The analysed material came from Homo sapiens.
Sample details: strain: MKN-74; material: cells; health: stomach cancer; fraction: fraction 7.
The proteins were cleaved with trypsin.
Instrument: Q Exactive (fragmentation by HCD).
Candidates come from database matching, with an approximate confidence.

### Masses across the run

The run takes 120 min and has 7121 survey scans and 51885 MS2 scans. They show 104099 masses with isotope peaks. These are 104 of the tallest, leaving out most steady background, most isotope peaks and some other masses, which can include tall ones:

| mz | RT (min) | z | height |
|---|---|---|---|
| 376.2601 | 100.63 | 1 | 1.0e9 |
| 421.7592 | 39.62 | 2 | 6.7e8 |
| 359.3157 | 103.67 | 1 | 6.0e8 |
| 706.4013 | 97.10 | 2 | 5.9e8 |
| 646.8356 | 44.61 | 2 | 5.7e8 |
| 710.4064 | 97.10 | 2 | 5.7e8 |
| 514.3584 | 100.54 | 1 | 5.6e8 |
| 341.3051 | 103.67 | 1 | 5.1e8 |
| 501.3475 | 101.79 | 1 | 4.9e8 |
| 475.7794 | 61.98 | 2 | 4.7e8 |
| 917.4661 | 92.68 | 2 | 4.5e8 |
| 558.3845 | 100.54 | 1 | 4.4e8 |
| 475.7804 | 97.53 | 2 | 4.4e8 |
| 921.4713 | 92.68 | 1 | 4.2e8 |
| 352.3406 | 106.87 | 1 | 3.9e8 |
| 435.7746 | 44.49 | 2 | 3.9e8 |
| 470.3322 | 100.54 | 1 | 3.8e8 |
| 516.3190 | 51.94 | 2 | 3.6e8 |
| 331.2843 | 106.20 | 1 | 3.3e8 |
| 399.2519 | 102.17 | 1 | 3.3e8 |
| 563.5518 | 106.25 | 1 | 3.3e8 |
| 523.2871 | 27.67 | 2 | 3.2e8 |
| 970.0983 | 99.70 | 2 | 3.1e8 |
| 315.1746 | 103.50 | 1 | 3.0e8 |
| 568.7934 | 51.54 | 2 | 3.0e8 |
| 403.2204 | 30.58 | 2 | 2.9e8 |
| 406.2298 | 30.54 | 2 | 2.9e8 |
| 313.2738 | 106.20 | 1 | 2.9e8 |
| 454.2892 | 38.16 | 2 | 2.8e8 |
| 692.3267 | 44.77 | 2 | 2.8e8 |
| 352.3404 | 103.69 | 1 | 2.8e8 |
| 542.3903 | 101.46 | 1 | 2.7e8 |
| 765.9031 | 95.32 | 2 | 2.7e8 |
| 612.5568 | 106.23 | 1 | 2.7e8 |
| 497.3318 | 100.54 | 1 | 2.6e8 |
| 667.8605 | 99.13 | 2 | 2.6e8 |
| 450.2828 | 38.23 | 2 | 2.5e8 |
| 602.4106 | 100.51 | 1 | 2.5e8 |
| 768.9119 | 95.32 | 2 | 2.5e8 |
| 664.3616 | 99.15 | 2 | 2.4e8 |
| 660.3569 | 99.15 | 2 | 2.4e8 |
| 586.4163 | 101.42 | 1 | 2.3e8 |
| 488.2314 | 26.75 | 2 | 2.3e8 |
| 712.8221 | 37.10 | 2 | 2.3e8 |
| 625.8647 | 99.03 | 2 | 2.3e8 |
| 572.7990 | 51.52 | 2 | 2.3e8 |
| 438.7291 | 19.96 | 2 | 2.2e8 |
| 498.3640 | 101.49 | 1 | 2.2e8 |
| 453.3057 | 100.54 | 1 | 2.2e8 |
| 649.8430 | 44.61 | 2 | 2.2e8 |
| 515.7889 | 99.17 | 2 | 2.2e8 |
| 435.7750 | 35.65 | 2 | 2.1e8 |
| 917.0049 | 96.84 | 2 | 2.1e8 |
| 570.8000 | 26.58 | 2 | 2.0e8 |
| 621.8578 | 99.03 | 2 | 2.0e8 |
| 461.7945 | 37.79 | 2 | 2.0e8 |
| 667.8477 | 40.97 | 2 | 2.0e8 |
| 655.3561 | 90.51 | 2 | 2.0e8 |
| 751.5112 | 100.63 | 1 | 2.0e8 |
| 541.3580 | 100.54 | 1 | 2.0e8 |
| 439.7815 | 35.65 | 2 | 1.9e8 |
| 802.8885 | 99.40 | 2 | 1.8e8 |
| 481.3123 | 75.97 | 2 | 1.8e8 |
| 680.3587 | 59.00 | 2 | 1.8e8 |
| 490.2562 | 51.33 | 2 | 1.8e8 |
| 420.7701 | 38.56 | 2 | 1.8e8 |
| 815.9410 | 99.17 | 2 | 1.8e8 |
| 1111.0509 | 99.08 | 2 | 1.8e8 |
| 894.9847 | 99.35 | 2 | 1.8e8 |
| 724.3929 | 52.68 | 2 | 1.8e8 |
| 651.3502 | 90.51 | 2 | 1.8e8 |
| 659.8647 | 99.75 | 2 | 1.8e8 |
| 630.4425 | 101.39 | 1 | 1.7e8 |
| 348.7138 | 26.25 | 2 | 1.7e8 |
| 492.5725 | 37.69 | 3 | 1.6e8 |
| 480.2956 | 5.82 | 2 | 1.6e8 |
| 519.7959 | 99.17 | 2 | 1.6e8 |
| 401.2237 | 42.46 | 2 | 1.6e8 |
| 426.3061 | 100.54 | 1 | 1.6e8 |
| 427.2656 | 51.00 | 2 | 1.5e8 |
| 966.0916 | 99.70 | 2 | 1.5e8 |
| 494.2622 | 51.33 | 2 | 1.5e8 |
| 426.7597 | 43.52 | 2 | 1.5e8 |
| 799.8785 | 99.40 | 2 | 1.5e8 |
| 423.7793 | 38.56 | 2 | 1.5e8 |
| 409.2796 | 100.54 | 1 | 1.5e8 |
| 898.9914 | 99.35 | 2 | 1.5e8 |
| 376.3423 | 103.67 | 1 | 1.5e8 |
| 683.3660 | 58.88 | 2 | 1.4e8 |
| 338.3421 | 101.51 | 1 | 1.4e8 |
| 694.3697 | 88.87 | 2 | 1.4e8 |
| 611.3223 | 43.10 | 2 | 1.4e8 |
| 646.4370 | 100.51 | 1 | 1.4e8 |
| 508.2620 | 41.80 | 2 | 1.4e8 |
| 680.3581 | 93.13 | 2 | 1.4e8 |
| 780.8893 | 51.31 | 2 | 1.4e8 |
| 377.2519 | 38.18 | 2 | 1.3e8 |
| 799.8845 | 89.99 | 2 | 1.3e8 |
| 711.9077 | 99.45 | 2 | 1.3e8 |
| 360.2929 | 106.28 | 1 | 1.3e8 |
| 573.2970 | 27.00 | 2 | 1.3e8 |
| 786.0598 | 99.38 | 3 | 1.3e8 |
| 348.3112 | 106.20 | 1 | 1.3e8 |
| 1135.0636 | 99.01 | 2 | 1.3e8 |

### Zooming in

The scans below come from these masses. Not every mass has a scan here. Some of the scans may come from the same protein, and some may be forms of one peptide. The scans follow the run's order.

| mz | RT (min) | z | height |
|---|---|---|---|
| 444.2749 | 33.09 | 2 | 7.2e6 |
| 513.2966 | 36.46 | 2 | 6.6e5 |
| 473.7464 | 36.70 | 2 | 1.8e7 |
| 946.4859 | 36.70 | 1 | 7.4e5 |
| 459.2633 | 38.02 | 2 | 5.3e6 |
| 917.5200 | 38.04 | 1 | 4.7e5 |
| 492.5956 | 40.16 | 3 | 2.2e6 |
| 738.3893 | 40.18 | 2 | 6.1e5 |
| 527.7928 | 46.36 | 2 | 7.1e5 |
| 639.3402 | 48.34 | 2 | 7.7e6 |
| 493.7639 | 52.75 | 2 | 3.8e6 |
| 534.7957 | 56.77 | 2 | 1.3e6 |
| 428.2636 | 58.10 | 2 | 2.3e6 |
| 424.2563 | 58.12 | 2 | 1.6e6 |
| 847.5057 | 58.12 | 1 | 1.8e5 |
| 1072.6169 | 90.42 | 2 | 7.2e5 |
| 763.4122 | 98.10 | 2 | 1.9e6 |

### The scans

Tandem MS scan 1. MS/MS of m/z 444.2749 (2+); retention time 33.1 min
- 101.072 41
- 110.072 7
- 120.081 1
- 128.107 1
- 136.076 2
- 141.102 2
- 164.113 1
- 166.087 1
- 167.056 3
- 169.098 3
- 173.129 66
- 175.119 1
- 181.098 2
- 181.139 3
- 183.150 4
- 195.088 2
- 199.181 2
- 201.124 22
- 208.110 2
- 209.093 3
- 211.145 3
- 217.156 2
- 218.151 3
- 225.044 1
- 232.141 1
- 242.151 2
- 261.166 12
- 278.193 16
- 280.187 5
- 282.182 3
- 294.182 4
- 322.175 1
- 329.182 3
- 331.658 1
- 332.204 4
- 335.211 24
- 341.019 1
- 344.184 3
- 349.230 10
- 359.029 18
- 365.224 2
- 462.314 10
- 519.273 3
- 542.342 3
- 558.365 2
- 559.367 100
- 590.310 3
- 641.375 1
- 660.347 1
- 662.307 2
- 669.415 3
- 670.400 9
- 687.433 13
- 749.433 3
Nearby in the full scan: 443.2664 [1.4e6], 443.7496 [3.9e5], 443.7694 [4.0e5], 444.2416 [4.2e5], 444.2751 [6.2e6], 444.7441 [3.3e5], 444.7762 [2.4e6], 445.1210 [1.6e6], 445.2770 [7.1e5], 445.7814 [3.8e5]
Likeliest peptide: SLQPLAPR[Label:13C(6)] - confident, 99%
Protein: Major vault protein (MVP, Q14764)
Matched peaks: 181.139 y1, 278.193 y2, 349.230 y3, 462.314 y4, 559.367 y5, 280.187 y5^2, 201.124 b2, 329.182 b3, 164.113 y1-17, 261.166 y2-17, 332.204 y3-17, 542.342 y5-17, 670.400 y6-17, 173.129 a2, 141.102 internal AP-28, 169.098 internal AP, 183.150 internal PL-28, 211.145 internal PL, 242.151 internal LQ, 282.182 internal PLA, 101.072 immonium Q

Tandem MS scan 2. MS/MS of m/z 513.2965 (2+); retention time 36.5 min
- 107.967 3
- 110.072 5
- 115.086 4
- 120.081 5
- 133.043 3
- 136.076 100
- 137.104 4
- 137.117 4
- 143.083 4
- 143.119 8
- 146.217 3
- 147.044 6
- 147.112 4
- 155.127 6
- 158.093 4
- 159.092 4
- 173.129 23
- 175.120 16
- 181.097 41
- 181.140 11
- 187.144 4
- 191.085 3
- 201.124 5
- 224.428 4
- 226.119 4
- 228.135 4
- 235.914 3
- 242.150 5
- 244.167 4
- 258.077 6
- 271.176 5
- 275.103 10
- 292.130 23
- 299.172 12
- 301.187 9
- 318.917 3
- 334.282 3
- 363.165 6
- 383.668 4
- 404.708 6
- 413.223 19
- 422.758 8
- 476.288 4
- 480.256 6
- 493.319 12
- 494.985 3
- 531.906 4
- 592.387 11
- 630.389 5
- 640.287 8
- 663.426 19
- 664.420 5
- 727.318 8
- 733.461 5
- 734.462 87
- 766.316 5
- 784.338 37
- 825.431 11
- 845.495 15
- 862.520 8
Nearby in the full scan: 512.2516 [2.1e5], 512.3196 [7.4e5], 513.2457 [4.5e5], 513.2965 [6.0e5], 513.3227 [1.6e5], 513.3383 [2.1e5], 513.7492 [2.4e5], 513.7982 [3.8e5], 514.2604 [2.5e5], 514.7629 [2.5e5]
Likeliest peptide: YQAAVQALR[Label:13C(6)] - confident, 99%
Protein: Serine hydroxymethyltransferase, cytosolic (SHMT1, P34896)
Matched peaks: 181.140 y1, 493.319 y4, 592.387 y5, 663.426 y6, 734.462 y7, 862.520 y8, 292.130 b2, 363.165 b3, 476.288 y4-17, 845.495 y8-17, 275.103 b2-17, 115.086 internal AA-28, 143.083 internal AA, 228.135 internal VQ, 242.150 internal AAV, 299.172 internal AVQ, 136.076 immonium Y

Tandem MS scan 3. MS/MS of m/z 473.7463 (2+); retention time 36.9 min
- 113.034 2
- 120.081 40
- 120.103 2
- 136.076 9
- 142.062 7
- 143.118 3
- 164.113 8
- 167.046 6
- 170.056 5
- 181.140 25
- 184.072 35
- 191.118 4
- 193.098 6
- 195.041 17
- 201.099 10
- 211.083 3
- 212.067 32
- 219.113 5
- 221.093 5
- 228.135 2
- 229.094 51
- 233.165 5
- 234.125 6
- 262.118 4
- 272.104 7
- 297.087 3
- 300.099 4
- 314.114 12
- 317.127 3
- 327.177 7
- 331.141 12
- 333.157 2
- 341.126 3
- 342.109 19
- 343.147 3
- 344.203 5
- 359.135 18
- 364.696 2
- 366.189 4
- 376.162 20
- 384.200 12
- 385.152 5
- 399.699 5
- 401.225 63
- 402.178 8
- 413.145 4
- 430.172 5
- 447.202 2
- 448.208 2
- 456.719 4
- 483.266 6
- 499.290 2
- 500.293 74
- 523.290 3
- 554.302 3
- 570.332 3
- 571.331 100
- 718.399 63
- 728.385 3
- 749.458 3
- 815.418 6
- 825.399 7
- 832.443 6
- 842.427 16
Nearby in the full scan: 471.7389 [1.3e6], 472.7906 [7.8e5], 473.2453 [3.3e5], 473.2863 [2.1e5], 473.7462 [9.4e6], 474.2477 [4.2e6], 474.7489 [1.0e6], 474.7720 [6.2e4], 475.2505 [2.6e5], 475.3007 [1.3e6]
Likeliest peptide: NNFAVGYR[Label:13C(6)] - confident, 99%
Protein: Non-selective voltage-gated ion channel VDAC2 (VDAC2, P45880)
Matched peaks: 181.140 y1, 344.203 y2, 401.225 y3, 500.293 y4, 571.331 y5, 718.399 y6, 832.443 y7, 229.094 b2, 376.162 b3, 447.202 b4, 164.113 y1-17, 327.177 y2-17, 384.200 y3-17, 483.266 y4-17, 554.302 y5-17, 815.418 y7-17, 211.083 b2-18, 212.067 b2-17, 359.135 b3-17, 430.172 b4-17, 201.099 a2, 191.118 internal FA-28, 193.098 internal GY-28, 219.113 internal FA, 221.093 internal GY, 228.135 internal AVG, 234.125 internal NF-28, 262.118 internal NF, 333.157 internal NFA, 120.081 immonium F, 136.076 immonium Y

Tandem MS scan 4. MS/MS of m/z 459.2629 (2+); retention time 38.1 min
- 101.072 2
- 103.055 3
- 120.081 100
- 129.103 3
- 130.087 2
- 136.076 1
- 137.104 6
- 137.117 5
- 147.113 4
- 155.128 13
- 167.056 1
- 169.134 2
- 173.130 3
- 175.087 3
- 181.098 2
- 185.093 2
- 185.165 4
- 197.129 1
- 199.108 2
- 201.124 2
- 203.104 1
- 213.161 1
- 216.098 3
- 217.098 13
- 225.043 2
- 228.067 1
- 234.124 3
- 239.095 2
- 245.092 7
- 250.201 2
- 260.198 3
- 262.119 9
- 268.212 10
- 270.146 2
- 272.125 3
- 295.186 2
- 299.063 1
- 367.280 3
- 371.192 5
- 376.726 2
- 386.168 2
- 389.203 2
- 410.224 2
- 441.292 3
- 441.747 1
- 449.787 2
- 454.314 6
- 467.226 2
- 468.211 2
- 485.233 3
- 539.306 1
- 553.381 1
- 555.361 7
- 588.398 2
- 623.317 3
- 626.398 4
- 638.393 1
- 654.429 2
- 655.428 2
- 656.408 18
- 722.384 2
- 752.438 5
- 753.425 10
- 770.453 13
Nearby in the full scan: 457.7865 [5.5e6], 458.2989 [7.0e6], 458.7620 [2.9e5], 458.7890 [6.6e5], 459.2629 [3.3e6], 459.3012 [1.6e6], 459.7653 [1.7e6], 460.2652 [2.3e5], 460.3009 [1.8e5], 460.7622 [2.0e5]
Likeliest peptide: FNTTSVIK[Label:13C(6)15N(2)] - confident, 99%
Protein: 116 kDa U5 small nuclear ribonucleoprotein component (EFTUD2, Q15029)
Matched peaks: 155.128 y1, 268.212 y2, 367.280 y3, 454.314 y4, 555.361 y5, 656.408 y6, 770.453 y7, 262.119 b2, 137.117 y1-18, 250.201 y2-18, 638.393 y6-18, 752.438 y7-18, 753.425 y7-17, 376.726 y7-18^2, 245.092 b2-17, 234.124 a2, 185.093 internal TT-18, 185.165 internal VI-28, 203.104 internal TT, 213.161 internal VI, 216.098 internal NT, 389.203 internal TTSV, 120.081 immonium F

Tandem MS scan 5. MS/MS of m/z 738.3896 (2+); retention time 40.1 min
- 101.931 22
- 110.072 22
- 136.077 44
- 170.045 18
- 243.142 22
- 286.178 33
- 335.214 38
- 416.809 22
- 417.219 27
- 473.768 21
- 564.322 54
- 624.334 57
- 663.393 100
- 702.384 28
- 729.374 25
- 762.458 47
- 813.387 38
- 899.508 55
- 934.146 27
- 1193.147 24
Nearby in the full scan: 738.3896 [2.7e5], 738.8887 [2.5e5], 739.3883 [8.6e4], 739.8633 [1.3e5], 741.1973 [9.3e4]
Likeliest peptide: LDYGQHVVAGTPGR[Label:13C(6)] - fairly confident, 90%
Protein: Eukaryotic initiation factor 4A-III (EIF4A3, P38919)
Matched peaks: 335.214 y3, 564.322 y6, 663.393 y7, 762.458 y8, 899.508 y9, 624.334 y12^2, 813.387 b7, 729.374 precursor-18^2, 110.072 immonium H, 136.077 immonium Y

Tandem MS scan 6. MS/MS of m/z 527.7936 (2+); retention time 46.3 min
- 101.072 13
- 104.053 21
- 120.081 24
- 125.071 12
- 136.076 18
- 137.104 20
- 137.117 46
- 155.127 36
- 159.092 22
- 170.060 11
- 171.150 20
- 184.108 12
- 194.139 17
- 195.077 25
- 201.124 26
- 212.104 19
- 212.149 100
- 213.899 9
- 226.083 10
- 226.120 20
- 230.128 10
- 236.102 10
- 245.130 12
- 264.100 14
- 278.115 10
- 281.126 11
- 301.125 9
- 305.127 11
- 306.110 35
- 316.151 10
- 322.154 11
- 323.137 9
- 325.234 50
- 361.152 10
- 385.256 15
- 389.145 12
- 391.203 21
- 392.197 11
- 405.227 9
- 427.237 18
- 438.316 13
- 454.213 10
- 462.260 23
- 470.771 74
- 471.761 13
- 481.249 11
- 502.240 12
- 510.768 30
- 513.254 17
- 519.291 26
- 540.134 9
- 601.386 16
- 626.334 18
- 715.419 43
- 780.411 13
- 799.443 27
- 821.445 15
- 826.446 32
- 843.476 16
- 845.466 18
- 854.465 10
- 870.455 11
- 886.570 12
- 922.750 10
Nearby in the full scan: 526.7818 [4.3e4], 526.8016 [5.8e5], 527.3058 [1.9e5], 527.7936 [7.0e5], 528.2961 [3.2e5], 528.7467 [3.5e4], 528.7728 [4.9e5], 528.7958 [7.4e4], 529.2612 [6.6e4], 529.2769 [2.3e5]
Likeliest peptide: NPQNYLLGK[Label:13C(6)15N(2)] - confident, 99%
Protein: Ras-associated and pleckstrin homology domains-containing protein 1 (RAPH1, Q70E73)
Matched peaks: 155.127 y1, 212.149 y2, 325.234 y3, 438.316 y4, 601.386 y5, 715.419 y6, 843.476 y7, 470.771 y8^2, 212.104 b2, 454.213 b4, 137.117 y1-18, 194.139 y2-18, 826.446 y7-17, 462.260 y8-17^2, 195.077 b2-17, 322.154 b3-18, 323.137 b3-17, 184.108 a2, 226.120 internal PQ, 278.115 internal NY, 101.072 immonium Q, 136.076 immonium Y

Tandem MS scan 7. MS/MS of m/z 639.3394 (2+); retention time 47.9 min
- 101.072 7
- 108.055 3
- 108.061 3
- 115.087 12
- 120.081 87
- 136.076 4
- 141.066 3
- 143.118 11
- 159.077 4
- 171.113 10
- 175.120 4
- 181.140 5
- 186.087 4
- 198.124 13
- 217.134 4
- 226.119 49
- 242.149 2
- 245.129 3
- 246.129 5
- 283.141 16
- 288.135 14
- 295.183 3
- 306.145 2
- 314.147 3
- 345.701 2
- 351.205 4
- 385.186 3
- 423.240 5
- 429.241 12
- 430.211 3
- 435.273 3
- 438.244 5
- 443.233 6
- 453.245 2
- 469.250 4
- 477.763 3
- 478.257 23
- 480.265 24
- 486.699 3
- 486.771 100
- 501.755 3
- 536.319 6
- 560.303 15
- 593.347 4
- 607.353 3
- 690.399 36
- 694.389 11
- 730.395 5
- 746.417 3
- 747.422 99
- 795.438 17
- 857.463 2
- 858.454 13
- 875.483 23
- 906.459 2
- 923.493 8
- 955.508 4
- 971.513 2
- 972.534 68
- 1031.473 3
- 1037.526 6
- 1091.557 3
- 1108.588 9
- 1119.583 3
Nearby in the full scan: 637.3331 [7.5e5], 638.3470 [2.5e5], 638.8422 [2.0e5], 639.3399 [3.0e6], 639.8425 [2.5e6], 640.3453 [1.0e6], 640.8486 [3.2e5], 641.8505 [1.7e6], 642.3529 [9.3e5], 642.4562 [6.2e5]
Likeliest peptide: ASFPQGPIGGANR[Label:13C(6)] - confident, 99%
Protein: Acyl-protein thioesterase 1 (LYPLA1, O75608)
Matched peaks: 181.140 y1, 295.183 y2, 423.240 y4, 480.265 y5, 593.347 y6, 690.399 y7, 345.701 y7^2, 747.422 y8, 875.483 y9, 438.244 y9^2, 972.534 y10, 486.771 y10^2, 560.303 y11^2, 159.077 b2, 306.145 b3, 730.395 y8-17, 858.454 y9-17, 955.508 y10-17, 478.257 y10-17^2, 141.066 b2-18, 288.135 b3-18, 385.186 b4-18, 143.118 internal IG-28, 171.113 internal IG, 186.087 internal QG, 198.124 internal PQ-28, 217.134 internal FP-28, 226.119 internal PQ, 245.129 internal FP, 283.141 internal PQG, 430.211 internal FPQG, 101.072 immonium Q, 120.081 immonium F

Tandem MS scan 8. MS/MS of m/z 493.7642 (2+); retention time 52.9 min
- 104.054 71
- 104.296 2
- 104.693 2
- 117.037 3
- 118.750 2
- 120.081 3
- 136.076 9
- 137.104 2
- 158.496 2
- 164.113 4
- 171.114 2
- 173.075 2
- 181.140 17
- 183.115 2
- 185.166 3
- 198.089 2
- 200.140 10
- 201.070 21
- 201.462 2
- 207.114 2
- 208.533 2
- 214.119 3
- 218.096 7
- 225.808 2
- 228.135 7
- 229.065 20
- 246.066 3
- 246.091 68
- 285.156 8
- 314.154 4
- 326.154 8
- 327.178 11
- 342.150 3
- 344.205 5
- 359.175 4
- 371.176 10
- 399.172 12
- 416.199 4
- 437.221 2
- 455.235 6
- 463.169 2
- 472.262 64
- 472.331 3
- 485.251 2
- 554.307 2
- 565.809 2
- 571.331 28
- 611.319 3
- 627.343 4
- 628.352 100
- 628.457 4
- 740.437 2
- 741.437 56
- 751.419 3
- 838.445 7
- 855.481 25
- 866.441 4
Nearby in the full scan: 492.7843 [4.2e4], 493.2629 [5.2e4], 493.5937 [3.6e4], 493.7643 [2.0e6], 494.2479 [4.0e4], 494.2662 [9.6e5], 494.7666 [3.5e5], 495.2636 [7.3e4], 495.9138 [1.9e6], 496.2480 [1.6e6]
Likeliest peptide: MNLPRAER - leaning, 80%; other - doubtful, 20%
Protein: Forkhead box protein D4-like 1 (FOXD4L1, Q9NU39) (or a close relative), if the peptide is right
Matched peaks: 628.352 y5, 741.437 y6, 855.481 y7, 246.091 b2, 359.175 b3, 229.065 b2-17, 342.150 b3-17, 218.096 a2, 485.251 precursor-17^2, 200.140 internal NL-28, 228.135 internal NL, 104.054 immonium M

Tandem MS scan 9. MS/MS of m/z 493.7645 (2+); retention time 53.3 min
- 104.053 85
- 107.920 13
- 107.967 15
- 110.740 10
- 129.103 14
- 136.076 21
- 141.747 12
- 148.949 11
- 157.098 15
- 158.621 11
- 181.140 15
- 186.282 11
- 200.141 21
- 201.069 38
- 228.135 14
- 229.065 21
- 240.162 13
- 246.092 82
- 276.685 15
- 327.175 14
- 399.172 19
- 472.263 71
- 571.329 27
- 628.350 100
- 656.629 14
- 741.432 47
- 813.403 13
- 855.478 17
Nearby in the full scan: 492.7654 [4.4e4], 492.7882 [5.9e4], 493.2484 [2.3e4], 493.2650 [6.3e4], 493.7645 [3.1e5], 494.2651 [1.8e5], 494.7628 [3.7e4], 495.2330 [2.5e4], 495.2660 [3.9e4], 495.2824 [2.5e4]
Likeliest peptide: MNLPRAER - fairly confident, 90%
Protein: Forkhead box protein D4-like 1 (FOXD4L1, Q9NU39) (or a close relative)
Matched peaks: 628.350 y5, 741.432 y6, 855.478 y7, 246.092 b2, 229.065 b2-17, 200.141 internal NL-28, 228.135 internal NL, 104.053 immonium M

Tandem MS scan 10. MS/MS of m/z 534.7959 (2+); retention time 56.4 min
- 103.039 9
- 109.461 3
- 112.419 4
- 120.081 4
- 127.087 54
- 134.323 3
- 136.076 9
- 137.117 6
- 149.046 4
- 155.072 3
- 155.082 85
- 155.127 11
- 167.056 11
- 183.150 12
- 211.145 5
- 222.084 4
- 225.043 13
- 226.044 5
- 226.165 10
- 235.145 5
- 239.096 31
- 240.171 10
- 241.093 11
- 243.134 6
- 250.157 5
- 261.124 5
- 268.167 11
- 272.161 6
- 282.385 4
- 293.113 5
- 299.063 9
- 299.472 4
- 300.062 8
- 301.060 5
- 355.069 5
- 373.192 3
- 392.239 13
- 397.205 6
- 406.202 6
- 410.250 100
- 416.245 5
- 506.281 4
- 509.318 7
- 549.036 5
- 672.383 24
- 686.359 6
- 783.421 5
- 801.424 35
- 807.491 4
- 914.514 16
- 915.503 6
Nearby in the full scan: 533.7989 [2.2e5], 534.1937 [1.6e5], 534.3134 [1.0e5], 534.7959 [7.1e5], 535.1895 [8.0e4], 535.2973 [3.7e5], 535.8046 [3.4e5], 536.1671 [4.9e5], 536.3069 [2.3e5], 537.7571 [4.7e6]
Likeliest peptide: GPLEYVPSAK[Label:13C(6)15N(2)] - confident, 99%
Protein: Major vault protein (MVP, Q14764)
Matched peaks: 155.127 y1, 226.165 y2, 410.250 y4, 509.318 y5, 672.383 y6, 801.424 y7, 914.514 y8, 506.281 y9^2, 155.082 b2, 268.167 b3, 397.205 b4, 137.117 y1-18, 392.239 y4-18, 783.421 y7-18, 250.157 b3-18, 127.087 a2, 240.171 a3, 183.150 internal PL-28, 211.145 internal PL, 243.134 internal LE, 293.113 internal EY, 136.076 immonium Y

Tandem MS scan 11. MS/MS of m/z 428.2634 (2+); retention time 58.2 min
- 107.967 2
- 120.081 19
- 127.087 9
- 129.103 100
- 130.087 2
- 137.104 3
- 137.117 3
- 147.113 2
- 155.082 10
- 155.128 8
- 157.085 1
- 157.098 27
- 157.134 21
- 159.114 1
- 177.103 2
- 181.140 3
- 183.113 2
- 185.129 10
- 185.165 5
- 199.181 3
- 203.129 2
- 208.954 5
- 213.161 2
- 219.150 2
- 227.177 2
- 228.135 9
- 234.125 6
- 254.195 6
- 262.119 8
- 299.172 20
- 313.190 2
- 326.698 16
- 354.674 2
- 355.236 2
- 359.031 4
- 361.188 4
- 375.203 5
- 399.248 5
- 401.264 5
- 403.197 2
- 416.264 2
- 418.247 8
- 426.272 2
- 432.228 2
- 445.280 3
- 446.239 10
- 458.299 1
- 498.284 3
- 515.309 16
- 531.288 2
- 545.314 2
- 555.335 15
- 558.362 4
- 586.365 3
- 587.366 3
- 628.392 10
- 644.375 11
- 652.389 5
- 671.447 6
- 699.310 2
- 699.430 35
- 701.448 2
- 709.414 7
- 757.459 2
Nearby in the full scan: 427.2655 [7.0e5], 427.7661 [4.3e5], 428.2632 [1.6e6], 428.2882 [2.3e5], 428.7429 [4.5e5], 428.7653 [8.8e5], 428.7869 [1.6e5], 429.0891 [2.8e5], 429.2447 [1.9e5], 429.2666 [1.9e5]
Likeliest peptide: GVAINFVK[Label:13C(6)15N(2)] - confident, 99%
Protein: Eukaryotic initiation factor 4A-III (EIF4A3, P38919)
Matched peaks: 155.128 y1, 254.195 y2, 401.264 y3, 515.309 y4, 628.392 y5, 699.430 y6, 157.098 b2, 228.135 b3, 137.117 y1-18, 498.284 y4-17, 129.103 a2, 157.134 internal AI-28, 185.129 internal AI, 234.125 internal NF-28, 262.119 internal NF, 299.172 internal AIN, 361.188 internal NFV, 375.203 internal INF, 446.239 internal AINF, 120.081 immonium F

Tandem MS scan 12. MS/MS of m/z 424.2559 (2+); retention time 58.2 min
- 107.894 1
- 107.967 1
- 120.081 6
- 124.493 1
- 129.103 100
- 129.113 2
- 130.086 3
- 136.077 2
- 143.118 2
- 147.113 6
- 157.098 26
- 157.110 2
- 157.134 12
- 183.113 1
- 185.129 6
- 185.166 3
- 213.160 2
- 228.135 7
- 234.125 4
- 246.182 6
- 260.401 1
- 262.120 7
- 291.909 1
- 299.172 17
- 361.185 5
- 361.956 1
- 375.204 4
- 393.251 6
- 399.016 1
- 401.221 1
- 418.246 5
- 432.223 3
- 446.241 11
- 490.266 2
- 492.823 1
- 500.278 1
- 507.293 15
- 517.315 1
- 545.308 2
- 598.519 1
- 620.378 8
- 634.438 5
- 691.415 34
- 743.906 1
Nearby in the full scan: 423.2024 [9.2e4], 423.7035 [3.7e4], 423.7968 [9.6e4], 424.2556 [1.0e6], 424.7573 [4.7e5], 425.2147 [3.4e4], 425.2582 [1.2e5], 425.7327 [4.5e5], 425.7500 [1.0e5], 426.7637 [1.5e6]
Against scan 11, this peptide measures about 8.01 Da lighter. The peaks in common include that scan's b2 and b3. Moved by the same mass: that scan's y1 to 147.113, y2 to 246.182, y3 to 393.251, y4 to 507.293, y5 to 620.378.
Likeliest peptide: GVAINFVK - confident, 99%
Protein: Eukaryotic initiation factor 4A-III (EIF4A3, P38919)
Matched peaks: 147.113 y1, 246.182 y2, 393.251 y3, 507.293 y4, 620.378 y5, 691.415 y6, 157.098 b2, 228.135 b3, 130.086 y1-17, 490.266 y4-17, 129.103 a2, 157.134 internal AI-28, 185.129 internal AI, 234.125 internal NF-28, 262.120 internal NF, 299.172 internal AIN, 361.185 internal NFV, 375.204 internal INF, 446.241 internal AINF, 120.081 immonium F

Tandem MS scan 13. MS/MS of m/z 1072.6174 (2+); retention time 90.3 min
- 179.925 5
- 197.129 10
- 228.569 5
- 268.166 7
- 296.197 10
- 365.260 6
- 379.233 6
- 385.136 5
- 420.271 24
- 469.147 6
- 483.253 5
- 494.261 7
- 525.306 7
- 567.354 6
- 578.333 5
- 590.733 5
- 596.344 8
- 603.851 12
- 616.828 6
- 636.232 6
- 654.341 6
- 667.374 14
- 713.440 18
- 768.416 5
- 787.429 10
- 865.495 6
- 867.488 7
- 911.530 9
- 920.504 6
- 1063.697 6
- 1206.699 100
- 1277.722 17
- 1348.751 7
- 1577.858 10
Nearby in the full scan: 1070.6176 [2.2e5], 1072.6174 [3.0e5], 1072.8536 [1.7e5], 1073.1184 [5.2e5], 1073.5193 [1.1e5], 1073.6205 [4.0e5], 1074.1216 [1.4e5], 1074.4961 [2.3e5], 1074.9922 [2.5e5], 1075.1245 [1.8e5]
Likeliest peptide: TVAPVVTQAAPPTPTPPVPPAK[Label:13C(6)15N(2)] - fairly confident, 90%
Protein: Ras-associated and pleckstrin homology domains-containing protein 1 (RAPH1, Q70E73)
Matched peaks: 420.271 y4, 713.440 y7, 911.530 y9, 1206.699 y12, 603.851 y12^2, 1277.722 y13, 1348.751 y14, 1577.858 y16, 567.354 b6, 867.488 b9, 920.504 b10-18, 197.129 internal PV, 268.166 internal VAP, 296.197 internal PVV, 494.261 internal PPTPT

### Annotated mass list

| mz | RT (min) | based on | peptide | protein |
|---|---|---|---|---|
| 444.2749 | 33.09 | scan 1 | SLQPLAPR[Label:13C(6)] | MVP |
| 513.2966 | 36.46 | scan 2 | YQAAVQALR[Label:13C(6)] | SHMT1 |
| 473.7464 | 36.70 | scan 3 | NNFAVGYR[Label:13C(6)] | VDAC2 |
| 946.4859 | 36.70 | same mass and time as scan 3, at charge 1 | NNFAVGYR[Label:13C(6)] | VDAC2 |
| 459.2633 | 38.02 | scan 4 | FNTTSVIK[Label:13C(6)15N(2)] | EFTUD2 |
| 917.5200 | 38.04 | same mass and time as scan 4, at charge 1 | FNTTSVIK[Label:13C(6)15N(2)] | EFTUD2 |
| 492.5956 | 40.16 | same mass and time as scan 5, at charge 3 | LDYGQHVVAGTPGR[Label:13C(6)] | EIF4A3 |
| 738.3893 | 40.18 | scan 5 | LDYGQHVVAGTPGR[Label:13C(6)] | EIF4A3 |
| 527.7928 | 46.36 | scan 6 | NPQNYLLGK[Label:13C(6)15N(2)] | RAPH1 |
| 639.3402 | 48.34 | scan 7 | ASFPQGPIGGANR[Label:13C(6)] | LYPLA1 |
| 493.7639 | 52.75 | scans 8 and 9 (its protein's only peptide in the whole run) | MNLPRAER | FOXD4L1 (or a close relative) (rests on one peptide) |
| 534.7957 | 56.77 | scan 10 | GPLEYVPSAK[Label:13C(6)15N(2)] | MVP |
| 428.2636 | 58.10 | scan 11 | GVAINFVK[Label:13C(6)15N(2)] | EIF4A3 |
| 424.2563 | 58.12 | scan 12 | GVAINFVK | EIF4A3 |
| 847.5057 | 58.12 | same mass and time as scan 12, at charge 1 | GVAINFVK | EIF4A3 |
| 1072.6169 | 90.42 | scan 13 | TVAPVVTQAAPPTPTPPVPPAK[Label:13C(6)15N(2)] | RAPH1 |
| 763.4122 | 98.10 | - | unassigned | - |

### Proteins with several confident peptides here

- Scans 1 and 10: 2 peptides of Major vault protein (MVP, Q14764). These scans cover residues 361-370 and 445-452 of its 893 residues.
- Scans 5, 11 and 12: 2 peptides of Eukaryotic initiation factor 4A-III (EIF4A3, P38919). These scans cover residues 153-166 and 375-382 of its 411 residues.
- Scans 6 and 13: 2 peptides of Ras-associated and pleckstrin homology domains-containing protein 1 (RAPH1, Q70E73). These scans cover residues 362-370 and 793-814 of its 1250 residues.